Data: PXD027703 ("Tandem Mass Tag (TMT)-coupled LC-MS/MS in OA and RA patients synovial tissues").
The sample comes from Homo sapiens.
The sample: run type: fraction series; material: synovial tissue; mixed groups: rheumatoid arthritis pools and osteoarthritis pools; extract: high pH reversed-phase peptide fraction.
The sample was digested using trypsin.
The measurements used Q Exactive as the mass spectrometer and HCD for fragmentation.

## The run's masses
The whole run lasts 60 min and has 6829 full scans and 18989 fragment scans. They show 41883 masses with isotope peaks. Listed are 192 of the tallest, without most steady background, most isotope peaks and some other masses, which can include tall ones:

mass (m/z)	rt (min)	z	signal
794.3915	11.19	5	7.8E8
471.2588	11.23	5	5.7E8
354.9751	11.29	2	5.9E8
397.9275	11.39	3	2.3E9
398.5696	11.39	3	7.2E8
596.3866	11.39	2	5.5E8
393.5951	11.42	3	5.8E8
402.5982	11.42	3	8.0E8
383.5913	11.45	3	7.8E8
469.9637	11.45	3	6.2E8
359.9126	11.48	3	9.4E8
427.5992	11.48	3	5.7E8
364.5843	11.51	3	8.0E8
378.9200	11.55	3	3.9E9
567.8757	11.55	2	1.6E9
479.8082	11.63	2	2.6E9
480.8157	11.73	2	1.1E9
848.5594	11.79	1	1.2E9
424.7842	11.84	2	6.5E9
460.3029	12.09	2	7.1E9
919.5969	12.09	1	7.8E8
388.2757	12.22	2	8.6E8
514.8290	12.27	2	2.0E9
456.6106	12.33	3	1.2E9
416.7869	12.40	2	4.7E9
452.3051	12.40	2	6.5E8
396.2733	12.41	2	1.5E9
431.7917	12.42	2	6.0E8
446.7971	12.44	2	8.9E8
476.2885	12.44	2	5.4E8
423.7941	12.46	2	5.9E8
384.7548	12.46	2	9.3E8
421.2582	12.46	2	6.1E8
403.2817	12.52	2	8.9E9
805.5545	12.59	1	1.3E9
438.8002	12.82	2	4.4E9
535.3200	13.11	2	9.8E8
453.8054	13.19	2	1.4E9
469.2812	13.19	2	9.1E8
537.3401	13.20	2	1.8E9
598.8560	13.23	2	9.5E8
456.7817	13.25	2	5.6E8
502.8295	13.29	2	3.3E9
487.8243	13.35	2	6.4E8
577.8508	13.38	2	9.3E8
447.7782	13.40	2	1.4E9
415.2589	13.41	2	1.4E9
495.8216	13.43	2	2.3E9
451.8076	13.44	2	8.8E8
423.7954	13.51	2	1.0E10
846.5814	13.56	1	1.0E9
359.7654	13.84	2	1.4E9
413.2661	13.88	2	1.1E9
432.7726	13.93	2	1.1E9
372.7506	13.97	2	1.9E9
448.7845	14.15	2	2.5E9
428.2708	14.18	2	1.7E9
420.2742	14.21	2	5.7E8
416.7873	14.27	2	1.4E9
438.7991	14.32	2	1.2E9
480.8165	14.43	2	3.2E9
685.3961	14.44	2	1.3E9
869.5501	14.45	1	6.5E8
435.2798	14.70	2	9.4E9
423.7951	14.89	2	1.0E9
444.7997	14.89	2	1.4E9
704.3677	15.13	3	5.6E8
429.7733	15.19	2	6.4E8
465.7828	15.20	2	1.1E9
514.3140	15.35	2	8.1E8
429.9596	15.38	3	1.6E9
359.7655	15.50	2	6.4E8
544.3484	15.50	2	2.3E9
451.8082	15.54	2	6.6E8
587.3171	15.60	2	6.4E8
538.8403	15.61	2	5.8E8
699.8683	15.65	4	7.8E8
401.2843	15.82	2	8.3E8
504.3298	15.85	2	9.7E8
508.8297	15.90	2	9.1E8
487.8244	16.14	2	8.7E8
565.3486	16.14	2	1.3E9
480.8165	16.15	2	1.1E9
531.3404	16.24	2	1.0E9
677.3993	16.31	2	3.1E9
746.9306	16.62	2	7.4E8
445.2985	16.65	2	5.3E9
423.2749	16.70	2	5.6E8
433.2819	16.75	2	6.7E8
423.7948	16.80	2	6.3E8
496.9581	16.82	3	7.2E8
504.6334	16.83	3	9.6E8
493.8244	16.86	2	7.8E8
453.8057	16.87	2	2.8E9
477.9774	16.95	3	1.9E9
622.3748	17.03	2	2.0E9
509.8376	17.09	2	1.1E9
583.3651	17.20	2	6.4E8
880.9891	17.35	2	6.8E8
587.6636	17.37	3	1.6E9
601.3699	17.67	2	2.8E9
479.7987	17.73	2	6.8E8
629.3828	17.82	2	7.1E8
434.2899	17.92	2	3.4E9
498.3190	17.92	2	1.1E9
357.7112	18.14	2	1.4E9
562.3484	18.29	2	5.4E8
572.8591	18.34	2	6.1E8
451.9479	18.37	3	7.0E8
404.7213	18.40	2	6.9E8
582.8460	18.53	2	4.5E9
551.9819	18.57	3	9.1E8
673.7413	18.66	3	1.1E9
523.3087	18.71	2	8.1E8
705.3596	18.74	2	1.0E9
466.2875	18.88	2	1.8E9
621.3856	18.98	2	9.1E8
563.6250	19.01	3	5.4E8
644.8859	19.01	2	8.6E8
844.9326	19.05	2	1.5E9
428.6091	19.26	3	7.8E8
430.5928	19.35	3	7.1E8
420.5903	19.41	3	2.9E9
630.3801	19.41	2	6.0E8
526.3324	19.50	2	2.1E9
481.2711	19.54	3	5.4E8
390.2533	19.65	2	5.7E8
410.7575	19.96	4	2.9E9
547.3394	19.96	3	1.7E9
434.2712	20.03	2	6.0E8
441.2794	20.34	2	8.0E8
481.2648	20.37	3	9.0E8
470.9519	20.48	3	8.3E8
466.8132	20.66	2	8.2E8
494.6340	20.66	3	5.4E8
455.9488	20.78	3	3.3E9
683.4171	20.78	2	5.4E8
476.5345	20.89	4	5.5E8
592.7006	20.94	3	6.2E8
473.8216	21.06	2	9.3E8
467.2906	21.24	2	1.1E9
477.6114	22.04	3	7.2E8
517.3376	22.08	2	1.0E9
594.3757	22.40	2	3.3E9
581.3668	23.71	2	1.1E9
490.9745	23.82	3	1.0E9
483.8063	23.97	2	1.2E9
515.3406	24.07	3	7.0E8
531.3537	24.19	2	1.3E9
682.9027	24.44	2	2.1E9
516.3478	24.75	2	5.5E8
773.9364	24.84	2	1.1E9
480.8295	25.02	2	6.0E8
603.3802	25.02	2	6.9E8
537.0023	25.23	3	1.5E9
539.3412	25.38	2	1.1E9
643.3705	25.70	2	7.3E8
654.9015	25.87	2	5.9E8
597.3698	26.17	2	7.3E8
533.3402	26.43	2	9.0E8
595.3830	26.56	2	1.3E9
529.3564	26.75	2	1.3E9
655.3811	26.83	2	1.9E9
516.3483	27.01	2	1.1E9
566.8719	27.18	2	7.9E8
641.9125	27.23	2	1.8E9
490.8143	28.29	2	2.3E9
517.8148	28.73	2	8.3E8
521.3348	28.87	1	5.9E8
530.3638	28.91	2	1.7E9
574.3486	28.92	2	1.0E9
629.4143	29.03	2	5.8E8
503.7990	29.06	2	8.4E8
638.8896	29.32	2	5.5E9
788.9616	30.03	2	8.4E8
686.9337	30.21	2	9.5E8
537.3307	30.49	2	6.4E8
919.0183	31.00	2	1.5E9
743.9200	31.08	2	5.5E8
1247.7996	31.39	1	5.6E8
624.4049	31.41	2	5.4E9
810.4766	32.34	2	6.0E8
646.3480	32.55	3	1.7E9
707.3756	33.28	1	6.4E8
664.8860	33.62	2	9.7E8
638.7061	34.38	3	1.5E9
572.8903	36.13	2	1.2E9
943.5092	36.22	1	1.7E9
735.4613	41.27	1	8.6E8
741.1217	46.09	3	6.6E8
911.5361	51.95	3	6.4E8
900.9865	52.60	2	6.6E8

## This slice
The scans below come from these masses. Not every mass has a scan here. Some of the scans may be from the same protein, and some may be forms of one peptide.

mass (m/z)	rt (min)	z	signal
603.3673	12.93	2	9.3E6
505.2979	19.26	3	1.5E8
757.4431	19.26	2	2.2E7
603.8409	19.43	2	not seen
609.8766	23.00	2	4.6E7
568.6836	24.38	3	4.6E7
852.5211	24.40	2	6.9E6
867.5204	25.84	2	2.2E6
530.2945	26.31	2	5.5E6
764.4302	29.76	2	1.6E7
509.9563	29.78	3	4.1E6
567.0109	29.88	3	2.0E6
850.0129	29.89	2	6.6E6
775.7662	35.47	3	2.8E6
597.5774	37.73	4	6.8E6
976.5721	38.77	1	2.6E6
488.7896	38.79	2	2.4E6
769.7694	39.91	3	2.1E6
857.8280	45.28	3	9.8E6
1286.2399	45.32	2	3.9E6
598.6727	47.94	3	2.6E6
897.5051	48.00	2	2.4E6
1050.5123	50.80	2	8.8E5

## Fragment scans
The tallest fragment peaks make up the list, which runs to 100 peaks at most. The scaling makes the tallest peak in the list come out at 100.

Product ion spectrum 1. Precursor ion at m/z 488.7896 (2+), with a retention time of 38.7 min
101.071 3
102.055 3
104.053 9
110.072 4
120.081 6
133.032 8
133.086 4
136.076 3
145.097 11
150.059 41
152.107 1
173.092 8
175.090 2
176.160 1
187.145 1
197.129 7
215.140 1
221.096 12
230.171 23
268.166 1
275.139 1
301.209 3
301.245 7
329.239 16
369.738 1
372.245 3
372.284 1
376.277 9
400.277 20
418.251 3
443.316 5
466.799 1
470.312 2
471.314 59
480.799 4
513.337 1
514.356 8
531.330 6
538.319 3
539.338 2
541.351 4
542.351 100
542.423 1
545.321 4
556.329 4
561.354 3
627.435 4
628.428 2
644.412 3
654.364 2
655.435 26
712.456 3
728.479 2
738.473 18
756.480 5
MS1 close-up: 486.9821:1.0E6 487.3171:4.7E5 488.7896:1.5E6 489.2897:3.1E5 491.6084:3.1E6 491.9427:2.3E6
Assignments:
104.053 → imm M
145.097 → internal TA-CO
150.059 → y1
173.092 → internal TA
187.145 → internal LT-CO
197.129 → internal LT-H2O
215.140 → internal LT
221.096 → y2
230.171 → tag ion
301.245 → a1
329.239 → b1
372.284 → a2
400.277 → b2
443.316 → a3
471.314 → b3
514.356 → a4
542.351 → b4
655.435 → b5
738.473 → b6-H2O
756.480 → b6
Hits:
* [+229.1629]-VAAALTAM, 99%
From: Thymidine phosphorylase (TYMP, P19971)

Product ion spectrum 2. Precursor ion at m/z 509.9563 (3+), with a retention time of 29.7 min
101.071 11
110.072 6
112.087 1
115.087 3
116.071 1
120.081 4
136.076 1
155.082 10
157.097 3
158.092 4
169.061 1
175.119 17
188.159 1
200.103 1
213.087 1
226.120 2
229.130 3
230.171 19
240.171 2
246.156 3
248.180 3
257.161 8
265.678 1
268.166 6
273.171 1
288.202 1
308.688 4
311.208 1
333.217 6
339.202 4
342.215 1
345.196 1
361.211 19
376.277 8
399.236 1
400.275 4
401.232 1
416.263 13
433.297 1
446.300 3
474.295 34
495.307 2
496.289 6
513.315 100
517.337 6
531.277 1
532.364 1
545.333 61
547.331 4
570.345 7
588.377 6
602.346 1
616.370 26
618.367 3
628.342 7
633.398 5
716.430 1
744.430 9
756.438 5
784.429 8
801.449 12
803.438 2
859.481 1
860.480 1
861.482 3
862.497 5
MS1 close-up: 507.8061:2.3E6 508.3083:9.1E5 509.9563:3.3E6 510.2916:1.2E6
Assignments:
101.071 → imm Q
112.087 → imm R-NH3
155.082 → internal PG
157.097 → internal GV
158.092 → y1-NH3
175.119 → y1
200.103 → internal AQ
213.087 → internal DP
229.130 → y2-NH3
230.171 → tag ion
246.156 → y2
257.161 → y5^2
268.166 → internal PGL
333.217 → a1
339.202 → internal PGLA
342.215 → y3-NH3
361.211 → b1
399.236 → y4-NH3
416.263 → y4
446.300 → a2
474.295 → b2
496.289 → y5-NH3
513.315 → y5
517.337 → a3
545.333 → b3
588.377 → a4
616.370 → b4
628.342 → y6
716.430 → a5
744.430 → b5
784.429 → y8
801.449 → b6
Hits:
* [+229.1629]-MLAAQGVDPGLAR, 99%
From: Thymidine phosphorylase (TYMP, P19971)

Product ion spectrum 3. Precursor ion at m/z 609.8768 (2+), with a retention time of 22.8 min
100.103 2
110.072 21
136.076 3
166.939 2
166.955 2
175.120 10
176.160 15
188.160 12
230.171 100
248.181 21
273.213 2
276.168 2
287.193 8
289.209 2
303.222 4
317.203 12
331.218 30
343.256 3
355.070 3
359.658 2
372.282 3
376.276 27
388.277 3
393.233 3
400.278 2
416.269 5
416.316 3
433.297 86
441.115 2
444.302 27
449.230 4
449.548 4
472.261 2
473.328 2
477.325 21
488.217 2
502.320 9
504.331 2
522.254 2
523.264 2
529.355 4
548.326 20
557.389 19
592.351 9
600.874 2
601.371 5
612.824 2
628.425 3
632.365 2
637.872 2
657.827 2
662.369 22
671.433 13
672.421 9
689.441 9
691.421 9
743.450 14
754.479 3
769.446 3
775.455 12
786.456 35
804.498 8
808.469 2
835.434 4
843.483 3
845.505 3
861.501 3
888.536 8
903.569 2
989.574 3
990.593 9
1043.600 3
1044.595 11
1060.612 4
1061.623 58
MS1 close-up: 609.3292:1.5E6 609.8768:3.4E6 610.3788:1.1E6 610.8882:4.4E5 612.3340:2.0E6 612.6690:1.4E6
Assignments:
230.171 → tag ion
287.193 → b1
372.282 → a2
376.276 → y1
400.278 → b2
416.269 → y2-NH3
433.297 → y2
548.326 → y3
600.874 → prec-H2O^2
601.371 → prec-NH3^2
671.433 → b5
786.456 → b6
843.483 → b7
Hits:
* [+229.1629]-GLSLADGK[+229.1629], 50%
* anything else, 50%
From: Collagen alpha-2(XI) chain (COL11A2, P13942), if the peptide is right

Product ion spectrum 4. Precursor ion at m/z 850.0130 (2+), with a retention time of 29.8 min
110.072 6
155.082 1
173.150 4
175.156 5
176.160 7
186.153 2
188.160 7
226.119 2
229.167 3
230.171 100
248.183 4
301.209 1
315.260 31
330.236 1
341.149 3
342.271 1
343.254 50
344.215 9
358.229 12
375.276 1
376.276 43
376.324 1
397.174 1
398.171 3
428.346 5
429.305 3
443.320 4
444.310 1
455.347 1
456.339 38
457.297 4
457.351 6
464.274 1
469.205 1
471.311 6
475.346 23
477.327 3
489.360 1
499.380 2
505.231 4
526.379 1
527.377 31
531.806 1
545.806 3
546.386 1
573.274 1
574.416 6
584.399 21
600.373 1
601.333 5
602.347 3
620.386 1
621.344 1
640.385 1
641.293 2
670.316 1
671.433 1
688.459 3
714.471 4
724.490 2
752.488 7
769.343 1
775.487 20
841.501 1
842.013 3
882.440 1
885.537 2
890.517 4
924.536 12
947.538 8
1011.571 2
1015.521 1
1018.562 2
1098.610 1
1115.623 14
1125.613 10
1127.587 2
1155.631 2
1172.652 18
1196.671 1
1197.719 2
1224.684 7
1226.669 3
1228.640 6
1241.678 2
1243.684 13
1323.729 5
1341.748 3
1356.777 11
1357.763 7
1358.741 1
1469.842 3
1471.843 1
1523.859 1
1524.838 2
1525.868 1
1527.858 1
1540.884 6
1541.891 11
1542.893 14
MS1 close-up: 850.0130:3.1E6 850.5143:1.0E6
Assignments:
155.082 → internal GP
226.119 → internal AGP
230.171 → tag ion
315.260 → a1
341.149 → internal PAGD
343.254 → b1
376.276 → y1
428.346 → a2
456.339 → b2
475.346 → y2
499.380 → a3
527.377 → b3
574.416 → y3
584.399 → b4
671.433 → y4-NH3
688.459 → y4
724.490 → a6
752.488 → b6
775.487 → y5
841.501 → prec-NH3^2
890.517 → y6
924.536 → b8
947.538 → y7
1011.571 → b9
1098.610 → y9-NH3
1115.623 → y9
1125.613 → b10
1155.631 → y10-NH3
1172.652 → y10
1224.684 → b11
1226.669 → y11-NH3
1243.684 → y11
1356.777 → y12
Hits:
* [+229.1629]-ILAGPAGDSNVVK[+229.1629], 99%
From: von Willebrand factor (VWF, P04275)

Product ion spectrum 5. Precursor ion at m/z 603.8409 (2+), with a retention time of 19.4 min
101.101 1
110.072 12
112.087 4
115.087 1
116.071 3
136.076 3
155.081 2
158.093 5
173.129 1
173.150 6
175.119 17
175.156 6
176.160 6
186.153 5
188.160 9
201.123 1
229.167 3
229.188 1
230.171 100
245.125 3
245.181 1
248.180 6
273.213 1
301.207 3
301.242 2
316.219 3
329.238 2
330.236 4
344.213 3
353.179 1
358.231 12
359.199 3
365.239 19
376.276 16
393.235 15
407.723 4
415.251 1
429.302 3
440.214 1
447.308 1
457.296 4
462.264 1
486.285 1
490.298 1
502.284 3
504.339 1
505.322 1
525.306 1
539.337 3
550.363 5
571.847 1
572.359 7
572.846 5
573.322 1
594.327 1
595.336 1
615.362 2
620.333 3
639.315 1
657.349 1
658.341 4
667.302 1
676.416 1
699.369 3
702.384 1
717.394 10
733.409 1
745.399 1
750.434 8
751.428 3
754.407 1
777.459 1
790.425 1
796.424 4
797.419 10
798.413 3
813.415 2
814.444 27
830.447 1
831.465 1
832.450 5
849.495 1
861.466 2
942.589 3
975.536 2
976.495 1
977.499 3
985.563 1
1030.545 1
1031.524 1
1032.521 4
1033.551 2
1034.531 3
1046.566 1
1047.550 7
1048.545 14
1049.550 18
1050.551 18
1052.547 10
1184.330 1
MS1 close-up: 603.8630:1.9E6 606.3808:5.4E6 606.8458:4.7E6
Assignments:
112.087 → imm R-NH3
136.076 → imm Y
158.093 → y1-NH3
175.119 → y1
230.171 → tag ion
245.125 → y2-NH3
359.199 → y7^2
365.239 → a1
393.235 → b1
407.723 → y8^2
440.214 → internal PPGTS
462.264 → y4
595.336 → prec-NH3^2
620.333 → y6
699.369 → y7-H2O
717.394 → y7
745.399 → b5
796.424 → y8-H2O
797.419 → y8-NH3
814.444 → y8
832.450 → b6
Hits:
* [+229.1629]-YPPGTSLSR, 99%
From: von Willebrand factor (VWF, P04275)

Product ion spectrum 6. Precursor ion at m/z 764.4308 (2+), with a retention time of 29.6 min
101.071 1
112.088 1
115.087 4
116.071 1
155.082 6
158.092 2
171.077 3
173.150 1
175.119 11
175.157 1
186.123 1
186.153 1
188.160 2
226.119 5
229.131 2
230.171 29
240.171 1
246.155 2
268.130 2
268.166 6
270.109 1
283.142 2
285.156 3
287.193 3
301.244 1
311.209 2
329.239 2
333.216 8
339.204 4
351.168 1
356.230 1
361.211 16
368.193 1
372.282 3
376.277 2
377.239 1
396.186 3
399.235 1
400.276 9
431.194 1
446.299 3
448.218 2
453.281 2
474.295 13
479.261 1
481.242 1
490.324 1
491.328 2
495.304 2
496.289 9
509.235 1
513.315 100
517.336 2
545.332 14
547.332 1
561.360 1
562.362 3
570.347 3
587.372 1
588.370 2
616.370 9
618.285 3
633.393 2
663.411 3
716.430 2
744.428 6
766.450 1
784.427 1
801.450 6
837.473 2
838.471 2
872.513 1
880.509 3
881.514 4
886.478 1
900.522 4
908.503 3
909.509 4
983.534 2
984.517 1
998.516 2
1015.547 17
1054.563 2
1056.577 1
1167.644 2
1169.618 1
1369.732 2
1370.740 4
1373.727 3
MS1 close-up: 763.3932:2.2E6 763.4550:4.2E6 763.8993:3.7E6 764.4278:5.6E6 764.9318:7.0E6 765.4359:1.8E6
Same neutral mass as scan 2, at another charge and at about the same time. Recurring here: scan 2's b3, b4, b5, b6, y1, y2, y5 and y8.
Assignments:
101.071 → imm Q
112.088 → imm R-NH3
155.082 → internal PG
158.092 → y1-NH3
175.119 → y1
229.131 → y2-NH3
230.171 → tag ion
246.155 → y2
268.166 → internal PGL
270.109 → internal DPG
285.156 → internal QGV
333.216 → a1
339.204 → internal PGLA
361.211 → b1
399.235 → y4-NH3
446.299 → a2
474.295 → b2
496.289 → y5-NH3
513.315 → y5
517.336 → a3
545.332 → b3
616.370 → b4
716.430 → a5
744.428 → b5
784.427 → y8
801.450 → b6
900.522 → b7
983.534 → y10
998.516 → b8-NH3
1015.547 → b8
1054.563 → y11
1167.644 → y12
1169.618 → b10
Hits:
* [+229.1629]-MLAAQGVDPGLAR, 99%
From: Thymidine phosphorylase (TYMP, P19971)

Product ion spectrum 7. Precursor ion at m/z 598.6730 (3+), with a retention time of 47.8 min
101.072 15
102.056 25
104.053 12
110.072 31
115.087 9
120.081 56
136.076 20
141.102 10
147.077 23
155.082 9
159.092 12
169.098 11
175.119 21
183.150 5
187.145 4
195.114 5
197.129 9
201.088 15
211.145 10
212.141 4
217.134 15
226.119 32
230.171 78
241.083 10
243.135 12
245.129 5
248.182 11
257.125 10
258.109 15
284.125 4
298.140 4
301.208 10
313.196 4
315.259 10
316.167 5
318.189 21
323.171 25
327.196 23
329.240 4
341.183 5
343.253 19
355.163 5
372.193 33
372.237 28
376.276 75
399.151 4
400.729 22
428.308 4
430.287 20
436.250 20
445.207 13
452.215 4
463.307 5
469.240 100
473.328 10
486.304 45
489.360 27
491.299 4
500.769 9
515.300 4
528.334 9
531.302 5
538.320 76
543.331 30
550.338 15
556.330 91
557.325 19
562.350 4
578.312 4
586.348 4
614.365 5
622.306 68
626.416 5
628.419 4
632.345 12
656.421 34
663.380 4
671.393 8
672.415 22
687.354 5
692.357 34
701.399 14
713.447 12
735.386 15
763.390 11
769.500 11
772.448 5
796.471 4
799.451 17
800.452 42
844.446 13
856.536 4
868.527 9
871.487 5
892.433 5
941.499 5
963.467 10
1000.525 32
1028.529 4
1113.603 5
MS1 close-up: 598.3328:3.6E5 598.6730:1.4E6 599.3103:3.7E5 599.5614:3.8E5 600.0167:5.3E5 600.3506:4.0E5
Assignments:
101.072 → imm Q
102.056 → imm E
120.081 → imm F
147.077 → y1
230.171 → tag ion
257.125 → y2-H2O
258.109 → y2-NH3
301.208 → b1
316.167 → internal PFA
323.171 → internal PPQ
355.163 → y3-NH3
372.193 → y3
445.207 → internal PFAE
452.215 → y4-NH3
469.240 → y4
528.334 → a4
538.320 → b4-H2O
556.330 → b4
800.452 → b6
871.487 → b7
1000.525 → b8
1113.603 → b9
Hits:
* [+229.1629]-AAPSPFAELVLPPQQ, 99%
From: Thymidine phosphorylase (TYMP, P19971)

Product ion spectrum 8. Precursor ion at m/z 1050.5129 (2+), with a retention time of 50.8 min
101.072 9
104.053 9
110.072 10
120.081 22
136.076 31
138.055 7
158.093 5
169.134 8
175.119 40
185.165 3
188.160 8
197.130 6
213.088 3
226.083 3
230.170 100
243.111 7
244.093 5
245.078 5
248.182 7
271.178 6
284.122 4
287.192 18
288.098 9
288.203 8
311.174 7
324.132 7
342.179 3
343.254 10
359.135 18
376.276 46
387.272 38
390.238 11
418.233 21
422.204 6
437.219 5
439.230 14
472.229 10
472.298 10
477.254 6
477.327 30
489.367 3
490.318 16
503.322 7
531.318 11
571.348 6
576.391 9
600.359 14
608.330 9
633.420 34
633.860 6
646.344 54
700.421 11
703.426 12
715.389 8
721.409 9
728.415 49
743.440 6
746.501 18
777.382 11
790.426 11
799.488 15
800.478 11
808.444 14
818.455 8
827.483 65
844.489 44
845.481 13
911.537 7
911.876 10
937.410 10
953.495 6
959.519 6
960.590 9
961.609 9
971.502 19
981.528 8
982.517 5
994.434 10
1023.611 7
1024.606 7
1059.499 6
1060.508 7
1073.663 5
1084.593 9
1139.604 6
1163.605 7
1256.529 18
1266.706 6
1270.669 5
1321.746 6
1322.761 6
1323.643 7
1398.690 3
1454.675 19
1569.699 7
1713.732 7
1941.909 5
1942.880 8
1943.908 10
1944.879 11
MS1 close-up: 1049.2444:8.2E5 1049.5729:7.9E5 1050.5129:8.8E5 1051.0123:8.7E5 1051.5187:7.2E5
Assignments:
104.053 → imm M
120.081 → imm F
158.093 → y1-NH3
175.119 → y1
230.170 → tag ion
271.178 → y2-NH3
287.192 → b1
288.203 → y2
387.272 → y3
390.238 → a2
418.233 → b2
503.322 → a3
531.318 → b3
646.344 → b4
743.440 → y7
777.382 → b5
844.489 → y8
937.410 → b6
959.519 → y9
994.434 → b7
1163.605 → y11
1256.529 → b9
1323.643 → y12
1454.675 → y13
1569.699 → y14
1713.732 → b14
Hits:
* [+229.1629]-GMLDMC[+57.0215]GFDTGALDVIR, 99%
From: RNA-binding protein RO60 (RO60, P10155)

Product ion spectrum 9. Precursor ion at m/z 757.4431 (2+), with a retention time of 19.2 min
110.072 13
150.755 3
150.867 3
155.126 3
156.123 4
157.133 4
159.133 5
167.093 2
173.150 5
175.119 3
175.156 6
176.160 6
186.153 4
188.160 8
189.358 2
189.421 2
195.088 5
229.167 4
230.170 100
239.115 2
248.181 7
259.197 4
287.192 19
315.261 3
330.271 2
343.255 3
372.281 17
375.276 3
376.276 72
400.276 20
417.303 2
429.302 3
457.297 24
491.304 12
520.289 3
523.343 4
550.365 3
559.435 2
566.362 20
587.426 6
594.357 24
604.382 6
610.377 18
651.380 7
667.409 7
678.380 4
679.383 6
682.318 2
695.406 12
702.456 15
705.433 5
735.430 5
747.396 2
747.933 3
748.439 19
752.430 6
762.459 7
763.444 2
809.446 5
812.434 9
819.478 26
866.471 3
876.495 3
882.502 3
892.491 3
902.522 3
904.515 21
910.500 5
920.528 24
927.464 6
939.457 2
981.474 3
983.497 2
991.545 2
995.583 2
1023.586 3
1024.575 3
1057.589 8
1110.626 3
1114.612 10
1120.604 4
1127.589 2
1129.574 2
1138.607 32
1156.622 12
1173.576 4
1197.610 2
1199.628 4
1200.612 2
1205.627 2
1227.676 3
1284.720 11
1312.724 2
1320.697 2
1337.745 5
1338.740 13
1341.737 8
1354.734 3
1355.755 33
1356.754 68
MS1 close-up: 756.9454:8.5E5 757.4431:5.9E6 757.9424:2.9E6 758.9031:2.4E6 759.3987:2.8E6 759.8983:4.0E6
Assignments:
110.072 → imm H
167.093 → internal GH-CO
195.088 → internal GH
230.170 → tag ion
239.115 → internal HT
259.197 → a1
287.192 → b1
372.281 → a2
376.276 → y1
400.276 → b2
429.302 → a3
457.297 → b3
491.304 → y2
520.289 → y8-H2O^2
566.362 → a4
594.357 → b4
604.382 → y3
667.409 → a5
695.406 → b5
705.433 → y4
748.439 → prec-H2O^2
752.430 → b6
762.459 → y5
809.446 → b7
819.478 → y6
882.502 → a8
892.491 → b8-H2O
902.522 → y7-H2O
910.500 → b8
920.528 → y7
995.583 → a9
1023.586 → b9
1057.589 → y8
1114.612 → y9
1120.604 → b10-H2O
1138.607 → b10
Hits:
* [+229.1629]-GLGHTGGTLDK[+229.1629], 99%
From: Thymidine phosphorylase (TYMP, P19971)

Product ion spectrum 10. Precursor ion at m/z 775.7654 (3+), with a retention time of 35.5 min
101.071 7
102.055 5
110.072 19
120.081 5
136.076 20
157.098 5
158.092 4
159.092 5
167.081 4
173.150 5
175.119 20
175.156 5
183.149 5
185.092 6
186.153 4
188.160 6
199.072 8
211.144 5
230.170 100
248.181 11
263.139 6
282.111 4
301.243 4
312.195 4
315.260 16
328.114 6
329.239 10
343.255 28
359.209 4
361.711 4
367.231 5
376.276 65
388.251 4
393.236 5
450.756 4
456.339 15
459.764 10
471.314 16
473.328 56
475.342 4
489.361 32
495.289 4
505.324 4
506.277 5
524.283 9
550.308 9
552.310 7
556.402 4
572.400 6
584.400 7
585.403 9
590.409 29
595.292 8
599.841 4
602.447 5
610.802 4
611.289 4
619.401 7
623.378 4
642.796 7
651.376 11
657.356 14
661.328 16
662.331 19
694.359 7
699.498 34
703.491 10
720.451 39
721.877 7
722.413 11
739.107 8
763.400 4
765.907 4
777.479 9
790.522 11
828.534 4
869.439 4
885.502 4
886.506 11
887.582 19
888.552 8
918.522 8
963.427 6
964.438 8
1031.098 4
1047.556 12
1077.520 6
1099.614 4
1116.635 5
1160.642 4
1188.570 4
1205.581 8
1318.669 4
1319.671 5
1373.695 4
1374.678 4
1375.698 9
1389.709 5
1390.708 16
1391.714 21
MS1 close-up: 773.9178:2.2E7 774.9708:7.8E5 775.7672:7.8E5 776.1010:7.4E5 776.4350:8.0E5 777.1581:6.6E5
Assignments:
101.071 → imm Q
110.072 → imm H
230.170 → tag ion
361.711 → b6^2
367.231 → b1
376.276 → y1
489.361 → y2
495.289 → b3
552.310 → b4
602.447 → y3
642.796 → b11^2
651.376 → b5
699.498 → y4
722.413 → b6
Hits:
* [+229.1629]-HGAGVAM[+15.9949]DGQDVQLPLLK[+229.1629] via the M+2 peak, 70%
* [+229.1629]-HGAGVAM[+15.9949]DGQDVQ[+0.9840]LPLLK[+229.1629] via the M+1 peak, 30%
Deamidation and a 13C precursor both add about 1 Da.
From: von Willebrand factor (VWF, P04275)

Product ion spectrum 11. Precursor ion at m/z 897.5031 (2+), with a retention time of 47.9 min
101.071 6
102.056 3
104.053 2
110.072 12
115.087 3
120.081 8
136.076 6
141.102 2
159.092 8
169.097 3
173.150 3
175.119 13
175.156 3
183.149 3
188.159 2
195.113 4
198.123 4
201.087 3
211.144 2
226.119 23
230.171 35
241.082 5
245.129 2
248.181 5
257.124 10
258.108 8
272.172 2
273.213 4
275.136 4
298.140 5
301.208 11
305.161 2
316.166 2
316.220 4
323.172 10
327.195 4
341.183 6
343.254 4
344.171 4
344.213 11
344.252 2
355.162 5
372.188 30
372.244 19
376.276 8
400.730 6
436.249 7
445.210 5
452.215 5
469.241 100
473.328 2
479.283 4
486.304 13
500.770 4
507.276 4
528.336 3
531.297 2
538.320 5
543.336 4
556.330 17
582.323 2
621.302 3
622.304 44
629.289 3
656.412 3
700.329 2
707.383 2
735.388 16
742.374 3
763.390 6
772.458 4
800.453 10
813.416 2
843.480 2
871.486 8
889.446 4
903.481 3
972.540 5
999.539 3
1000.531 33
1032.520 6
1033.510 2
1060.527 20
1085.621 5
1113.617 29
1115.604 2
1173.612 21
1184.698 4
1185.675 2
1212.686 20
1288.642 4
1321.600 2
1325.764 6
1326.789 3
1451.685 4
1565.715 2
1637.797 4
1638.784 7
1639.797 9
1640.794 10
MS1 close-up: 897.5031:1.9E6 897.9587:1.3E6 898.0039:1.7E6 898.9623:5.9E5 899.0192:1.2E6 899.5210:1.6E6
The same neutral mass as scan 7, at another charge and at about the same time. Recurring here: scan 7's b1, b4, b6, b7, b8, b9, y3 and y4.
Assignments:
101.071 → imm Q
102.056 → imm E
120.081 → imm F
230.171 → tag ion
257.124 → y2-H2O
258.108 → y2-NH3
273.213 → a1
275.136 → y2
301.208 → b1
316.166 → internal PFA
323.172 → internal PPQ
344.252 → a2
355.162 → y3-NH3
372.188 → y3
372.244 → b2
445.210 → internal PFAE
452.215 → y4-NH3
469.241 → y4
528.336 → a4
538.320 → b4-H2O
556.330 → b4
582.323 → y5
629.289 → internal PSPFAE
772.458 → a6
800.453 → b6
871.486 → b7
972.540 → a8
1000.531 → b8
1085.621 → a9
1113.617 → b9
1212.686 → b10
1325.764 → b11
Hits:
* [+229.1629]-AAPSPFAELVLPPQQ, 99%
From: Thymidine phosphorylase (TYMP, P19971)

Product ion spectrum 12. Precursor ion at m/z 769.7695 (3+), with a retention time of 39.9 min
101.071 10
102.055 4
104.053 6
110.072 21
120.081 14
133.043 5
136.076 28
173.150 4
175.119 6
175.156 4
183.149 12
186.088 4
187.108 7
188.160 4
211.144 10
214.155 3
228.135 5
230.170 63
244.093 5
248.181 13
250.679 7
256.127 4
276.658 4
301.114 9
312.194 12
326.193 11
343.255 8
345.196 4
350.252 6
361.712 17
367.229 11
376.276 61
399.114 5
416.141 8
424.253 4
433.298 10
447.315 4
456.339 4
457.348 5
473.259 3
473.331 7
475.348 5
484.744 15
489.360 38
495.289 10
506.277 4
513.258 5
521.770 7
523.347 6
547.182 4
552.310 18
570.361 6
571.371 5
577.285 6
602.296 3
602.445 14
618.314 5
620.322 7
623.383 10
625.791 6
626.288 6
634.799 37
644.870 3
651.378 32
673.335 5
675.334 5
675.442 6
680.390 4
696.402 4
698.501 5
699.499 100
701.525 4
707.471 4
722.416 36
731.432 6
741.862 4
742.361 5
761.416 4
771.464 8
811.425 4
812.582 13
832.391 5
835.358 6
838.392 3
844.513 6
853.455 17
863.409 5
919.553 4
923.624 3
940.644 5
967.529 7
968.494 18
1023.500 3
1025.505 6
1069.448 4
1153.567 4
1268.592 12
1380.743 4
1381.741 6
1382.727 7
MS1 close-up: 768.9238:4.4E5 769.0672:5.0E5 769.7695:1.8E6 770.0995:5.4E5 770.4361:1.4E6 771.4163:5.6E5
Assignments:
101.071 → imm Q
104.053 → imm M
110.072 → imm H
183.149 → internal LP-CO
186.088 → internal GQ
211.144 → internal LP
228.135 → internal VQ
230.170 → tag ion
244.093 → internal QD
276.658 → b4^2
301.114 → internal DGQ
326.193 → b5^2
350.252 → y4^2
361.712 → b6^2
367.229 → b1
376.276 → y1
416.141 → internal DGQD
424.253 → b2
484.744 → b8^2
489.360 → y2
495.289 → b3
513.258 → b9^2
552.310 → b4
577.285 → b10^2
602.445 → y3
623.383 → a5
625.791 → b11-H2O^2
626.288 → b11-NH3^2
634.799 → b11^2
651.378 → b5
675.334 → b12-H2O^2
699.499 → y4
722.416 → b6
812.582 → y5
853.455 → b7
940.644 → y6
1025.505 → b9
1153.567 → b10
1268.592 → b11
Hits:
* [+229.1629]-HGAGVAMDGQDVQLPLLK[+229.1629], 99%
From: von Willebrand factor (VWF, P04275)

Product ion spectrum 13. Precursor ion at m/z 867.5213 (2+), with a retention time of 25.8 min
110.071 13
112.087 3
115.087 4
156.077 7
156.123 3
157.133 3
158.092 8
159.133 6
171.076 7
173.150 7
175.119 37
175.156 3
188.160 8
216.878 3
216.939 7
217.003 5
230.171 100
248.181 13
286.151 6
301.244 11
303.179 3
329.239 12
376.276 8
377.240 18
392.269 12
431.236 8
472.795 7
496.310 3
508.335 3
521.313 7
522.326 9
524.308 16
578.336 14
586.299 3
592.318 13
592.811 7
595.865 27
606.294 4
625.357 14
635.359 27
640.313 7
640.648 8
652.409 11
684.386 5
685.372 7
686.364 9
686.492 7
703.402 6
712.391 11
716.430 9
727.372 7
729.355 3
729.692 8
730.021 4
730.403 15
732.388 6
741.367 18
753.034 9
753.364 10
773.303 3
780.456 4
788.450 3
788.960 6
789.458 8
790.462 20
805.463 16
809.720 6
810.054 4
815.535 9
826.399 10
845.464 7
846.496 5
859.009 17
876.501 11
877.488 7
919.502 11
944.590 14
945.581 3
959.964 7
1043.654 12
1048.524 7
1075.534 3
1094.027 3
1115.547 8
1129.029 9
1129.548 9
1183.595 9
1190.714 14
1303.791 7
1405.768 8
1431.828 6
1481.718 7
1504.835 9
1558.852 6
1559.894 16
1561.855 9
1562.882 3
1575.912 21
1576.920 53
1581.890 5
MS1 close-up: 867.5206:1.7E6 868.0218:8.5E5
Assignments:
112.087 → imm R-NH3
158.092 → y1-NH3
175.119 → y1
230.171 → tag ion
286.151 → y2-NH3
301.244 → a1
303.179 → y2
329.239 → b1
431.236 → y3
522.326 → b5^2
595.865 → b6^2
652.409 → b7^2
686.492 → b2
703.402 → y9^2
716.430 → b8^2
780.456 → b9^2
790.462 → y6
815.535 → b3
859.009 → prec-NH3^2
919.502 → y7
944.590 → b4
1043.654 → b5
1048.524 → y8
1190.714 → b6
1303.791 → b7
1559.894 → b9
Hits:
* [+229.1629]-VK[+229.1629]EEVFIQQR, 99%
From: von Willebrand factor (VWF, P04275)

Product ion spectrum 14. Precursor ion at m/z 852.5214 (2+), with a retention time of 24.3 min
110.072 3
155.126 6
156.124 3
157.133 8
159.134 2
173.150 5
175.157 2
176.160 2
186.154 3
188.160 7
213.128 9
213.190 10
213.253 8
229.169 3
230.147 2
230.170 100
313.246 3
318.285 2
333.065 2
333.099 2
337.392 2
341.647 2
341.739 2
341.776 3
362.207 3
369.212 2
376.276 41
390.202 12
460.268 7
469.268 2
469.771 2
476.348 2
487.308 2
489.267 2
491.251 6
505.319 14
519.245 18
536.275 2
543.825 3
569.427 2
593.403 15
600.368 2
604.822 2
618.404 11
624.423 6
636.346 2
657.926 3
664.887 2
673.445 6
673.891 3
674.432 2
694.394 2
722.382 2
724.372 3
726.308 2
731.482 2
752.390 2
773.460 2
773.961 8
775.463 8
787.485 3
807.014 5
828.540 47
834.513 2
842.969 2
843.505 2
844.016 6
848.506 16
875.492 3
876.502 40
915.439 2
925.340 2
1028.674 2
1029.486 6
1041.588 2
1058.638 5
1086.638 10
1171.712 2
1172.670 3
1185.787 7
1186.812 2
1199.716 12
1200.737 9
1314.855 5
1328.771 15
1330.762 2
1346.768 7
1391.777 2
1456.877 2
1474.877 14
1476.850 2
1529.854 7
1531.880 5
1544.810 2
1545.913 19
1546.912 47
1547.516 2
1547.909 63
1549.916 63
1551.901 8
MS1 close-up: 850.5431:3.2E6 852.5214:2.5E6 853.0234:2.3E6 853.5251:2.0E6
Assignments:
230.170 → tag ion
362.207 → a1
376.276 → y1
390.202 → b1
487.308 → y2-H2O
491.251 → a2
505.319 → y2
519.245 → b2
543.825 → b5^2
593.403 → y6^2
600.368 → b6^2
618.404 → y3
657.926 → y7^2
664.887 → b7^2
844.016 → prec-NH3^2
1086.638 → b5
1199.716 → b6
1314.855 → y7
1328.771 → b7
Hits:
* [+229.1629]-C[+57.0215]ELPK[+229.1629]LEK[+229.1629], 85%
* anything else, 15%
From: Kinesin-1 heavy chain (KIF5B, P33176) (or a close relative)

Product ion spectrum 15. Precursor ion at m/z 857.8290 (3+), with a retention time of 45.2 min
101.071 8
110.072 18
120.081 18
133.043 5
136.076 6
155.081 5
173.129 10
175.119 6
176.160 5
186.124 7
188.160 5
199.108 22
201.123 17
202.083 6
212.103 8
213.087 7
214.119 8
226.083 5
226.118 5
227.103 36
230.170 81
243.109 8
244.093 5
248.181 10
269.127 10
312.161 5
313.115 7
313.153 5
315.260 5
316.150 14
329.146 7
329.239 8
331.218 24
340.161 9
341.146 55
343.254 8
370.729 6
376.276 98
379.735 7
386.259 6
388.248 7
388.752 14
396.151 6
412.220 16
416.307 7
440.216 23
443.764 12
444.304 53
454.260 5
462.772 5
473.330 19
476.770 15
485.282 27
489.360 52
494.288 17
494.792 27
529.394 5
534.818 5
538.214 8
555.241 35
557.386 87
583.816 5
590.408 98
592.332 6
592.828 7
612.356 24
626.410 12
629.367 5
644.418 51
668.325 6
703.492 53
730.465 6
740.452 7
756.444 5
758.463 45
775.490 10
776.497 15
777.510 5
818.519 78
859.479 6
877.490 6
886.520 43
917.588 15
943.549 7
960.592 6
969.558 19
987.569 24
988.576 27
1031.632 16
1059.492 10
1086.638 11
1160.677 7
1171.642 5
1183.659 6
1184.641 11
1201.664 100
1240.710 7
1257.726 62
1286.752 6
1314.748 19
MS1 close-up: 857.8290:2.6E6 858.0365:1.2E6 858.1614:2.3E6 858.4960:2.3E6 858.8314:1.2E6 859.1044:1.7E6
Assignments:
101.071 → imm Q
173.129 → internal LS-CO
186.124 → internal NV-CO
199.108 → internal PE-CO
201.123 → internal LS
202.083 → internal SN
214.119 → internal NV
226.083 → internal EN-H2O
227.103 → internal PE
230.170 → tag ion
243.109 → internal NQ
244.093 → internal EN
316.150 → internal TVD
329.146 → internal NVD
331.218 → b1
341.146 → internal PEN
376.276 → y1
416.307 → a2
440.216 → internal PENV
444.304 → b2
489.360 → y2
529.394 → a3
555.241 → internal PENVD
557.386 → b3
590.408 → y3
626.410 → b4-H2O
629.367 → y9^2
644.418 → b4
668.325 → internal PENVDI
703.492 → y4
730.465 → a5
740.452 → b5-H2O
758.463 → b5
818.519 → y5
886.520 → b6
917.588 → y6
969.558 → b7-H2O
987.569 → b7
988.576 → b7 M+1
1031.632 → y7
1086.638 → b8
1160.677 → y8
1183.659 → b9-H2O
1184.641 → b9-NH3
1201.664 → b9
1240.710 → y9-NH3
1257.726 → y9
1286.752 → a10
1314.748 → b10
Hits:
* [+229.1629]-TILSNQTVDIPENVDITLK[+229.1629], 99%
From: Large ribosomal subunit protein uL6 (RPL9, P32969)

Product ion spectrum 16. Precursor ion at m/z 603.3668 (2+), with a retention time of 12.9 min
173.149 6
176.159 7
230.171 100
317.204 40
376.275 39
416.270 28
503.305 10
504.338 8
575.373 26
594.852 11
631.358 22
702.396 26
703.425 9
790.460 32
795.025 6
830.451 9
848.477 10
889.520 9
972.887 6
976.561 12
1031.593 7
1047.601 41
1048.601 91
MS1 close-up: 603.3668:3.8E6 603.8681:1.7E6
Assignments:
230.171 → tag ion
317.204 → b1
376.275 → y1
416.270 → b2
503.305 → b3
504.338 → y2
575.373 → y3
594.852 → prec-NH3^2
631.358 → b4
702.396 → b5
703.425 → y4
790.460 → y5
830.451 → b6
889.520 → y6
Hits:
* [+229.1629]-SVSQAQK[+229.1629], 99%
From: Large ribosomal subunit protein uL6 (RPL9, P32969)

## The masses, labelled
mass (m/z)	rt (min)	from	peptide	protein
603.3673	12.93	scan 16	[+229.1629]-SVSQAQK[+229.1629]	RPL9
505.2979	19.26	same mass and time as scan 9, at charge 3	[+229.1629]-GLGHTGGTLDK[+229.1629]	TYMP
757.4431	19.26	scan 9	[+229.1629]-GLGHTGGTLDK[+229.1629]	TYMP
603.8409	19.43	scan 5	[+229.1629]-YPPGTSLSR	VWF
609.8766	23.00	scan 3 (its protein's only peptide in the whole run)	[+229.1629]-GLSLADGK[+229.1629] (uncertain)	COL11A2, if the peptide is right (rests on one peptide)
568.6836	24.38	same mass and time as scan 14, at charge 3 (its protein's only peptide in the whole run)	[+229.1629]-C[+57.0215]ELPK[+229.1629]LEK[+229.1629]	KIF5B (or a close relative) (rests on one peptide)
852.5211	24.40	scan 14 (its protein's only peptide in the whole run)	[+229.1629]-C[+57.0215]ELPK[+229.1629]LEK[+229.1629]	KIF5B (or a close relative) (rests on one peptide)
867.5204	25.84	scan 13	[+229.1629]-VK[+229.1629]EEVFIQQR	VWF
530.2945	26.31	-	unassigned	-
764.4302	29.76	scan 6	[+229.1629]-MLAAQGVDPGLAR	TYMP
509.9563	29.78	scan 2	[+229.1629]-MLAAQGVDPGLAR	TYMP
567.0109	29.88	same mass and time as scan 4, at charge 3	[+229.1629]-ILAGPAGDSNVVK[+229.1629]	VWF
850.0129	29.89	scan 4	[+229.1629]-ILAGPAGDSNVVK[+229.1629]	VWF
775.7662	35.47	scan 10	[+229.1629]-HGAGVAM[+15.9949]DGQDVQLPLLK[+229.1629] via the M+2 peak (uncertain)	VWF
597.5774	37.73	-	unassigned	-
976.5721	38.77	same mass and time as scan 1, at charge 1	[+229.1629]-VAAALTAM	TYMP
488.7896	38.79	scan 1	[+229.1629]-VAAALTAM	TYMP
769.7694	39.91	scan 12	[+229.1629]-HGAGVAMDGQDVQLPLLK[+229.1629]	VWF
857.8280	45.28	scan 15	[+229.1629]-TILSNQTVDIPENVDITLK[+229.1629]	RPL9
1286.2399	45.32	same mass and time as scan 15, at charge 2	[+229.1629]-TILSNQTVDIPENVDITLK[+229.1629]	RPL9
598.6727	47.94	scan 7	[+229.1629]-AAPSPFAELVLPPQQ	TYMP
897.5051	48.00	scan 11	[+229.1629]-AAPSPFAELVLPPQQ	TYMP
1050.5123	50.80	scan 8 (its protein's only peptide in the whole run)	[+229.1629]-GMLDMC[+57.0215]GFDTGALDVIR	RO60 (rests on one peptide)

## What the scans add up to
- Scans 1, 2, 6, 7, 9 and 11: 4 peptides of Thymidine phosphorylase (TYMP, P19971). These scans cover residues 147-157, 266-273, 346-358 and 468-482 of its 482 residues.
- Scans 4, 5, 10, 12 and 13: 4 peptides of von Willebrand factor (VWF, P04275). These scans cover residues 357-365, 460-477, 1838-1850 and 2536-2545 of its 2813 residues.
- Scans 15 and 16: 2 peptides of Large ribosomal subunit protein uL6 (RPL9, P32969). These scans cover residues 3-21 and 135-141 of its 192 residues.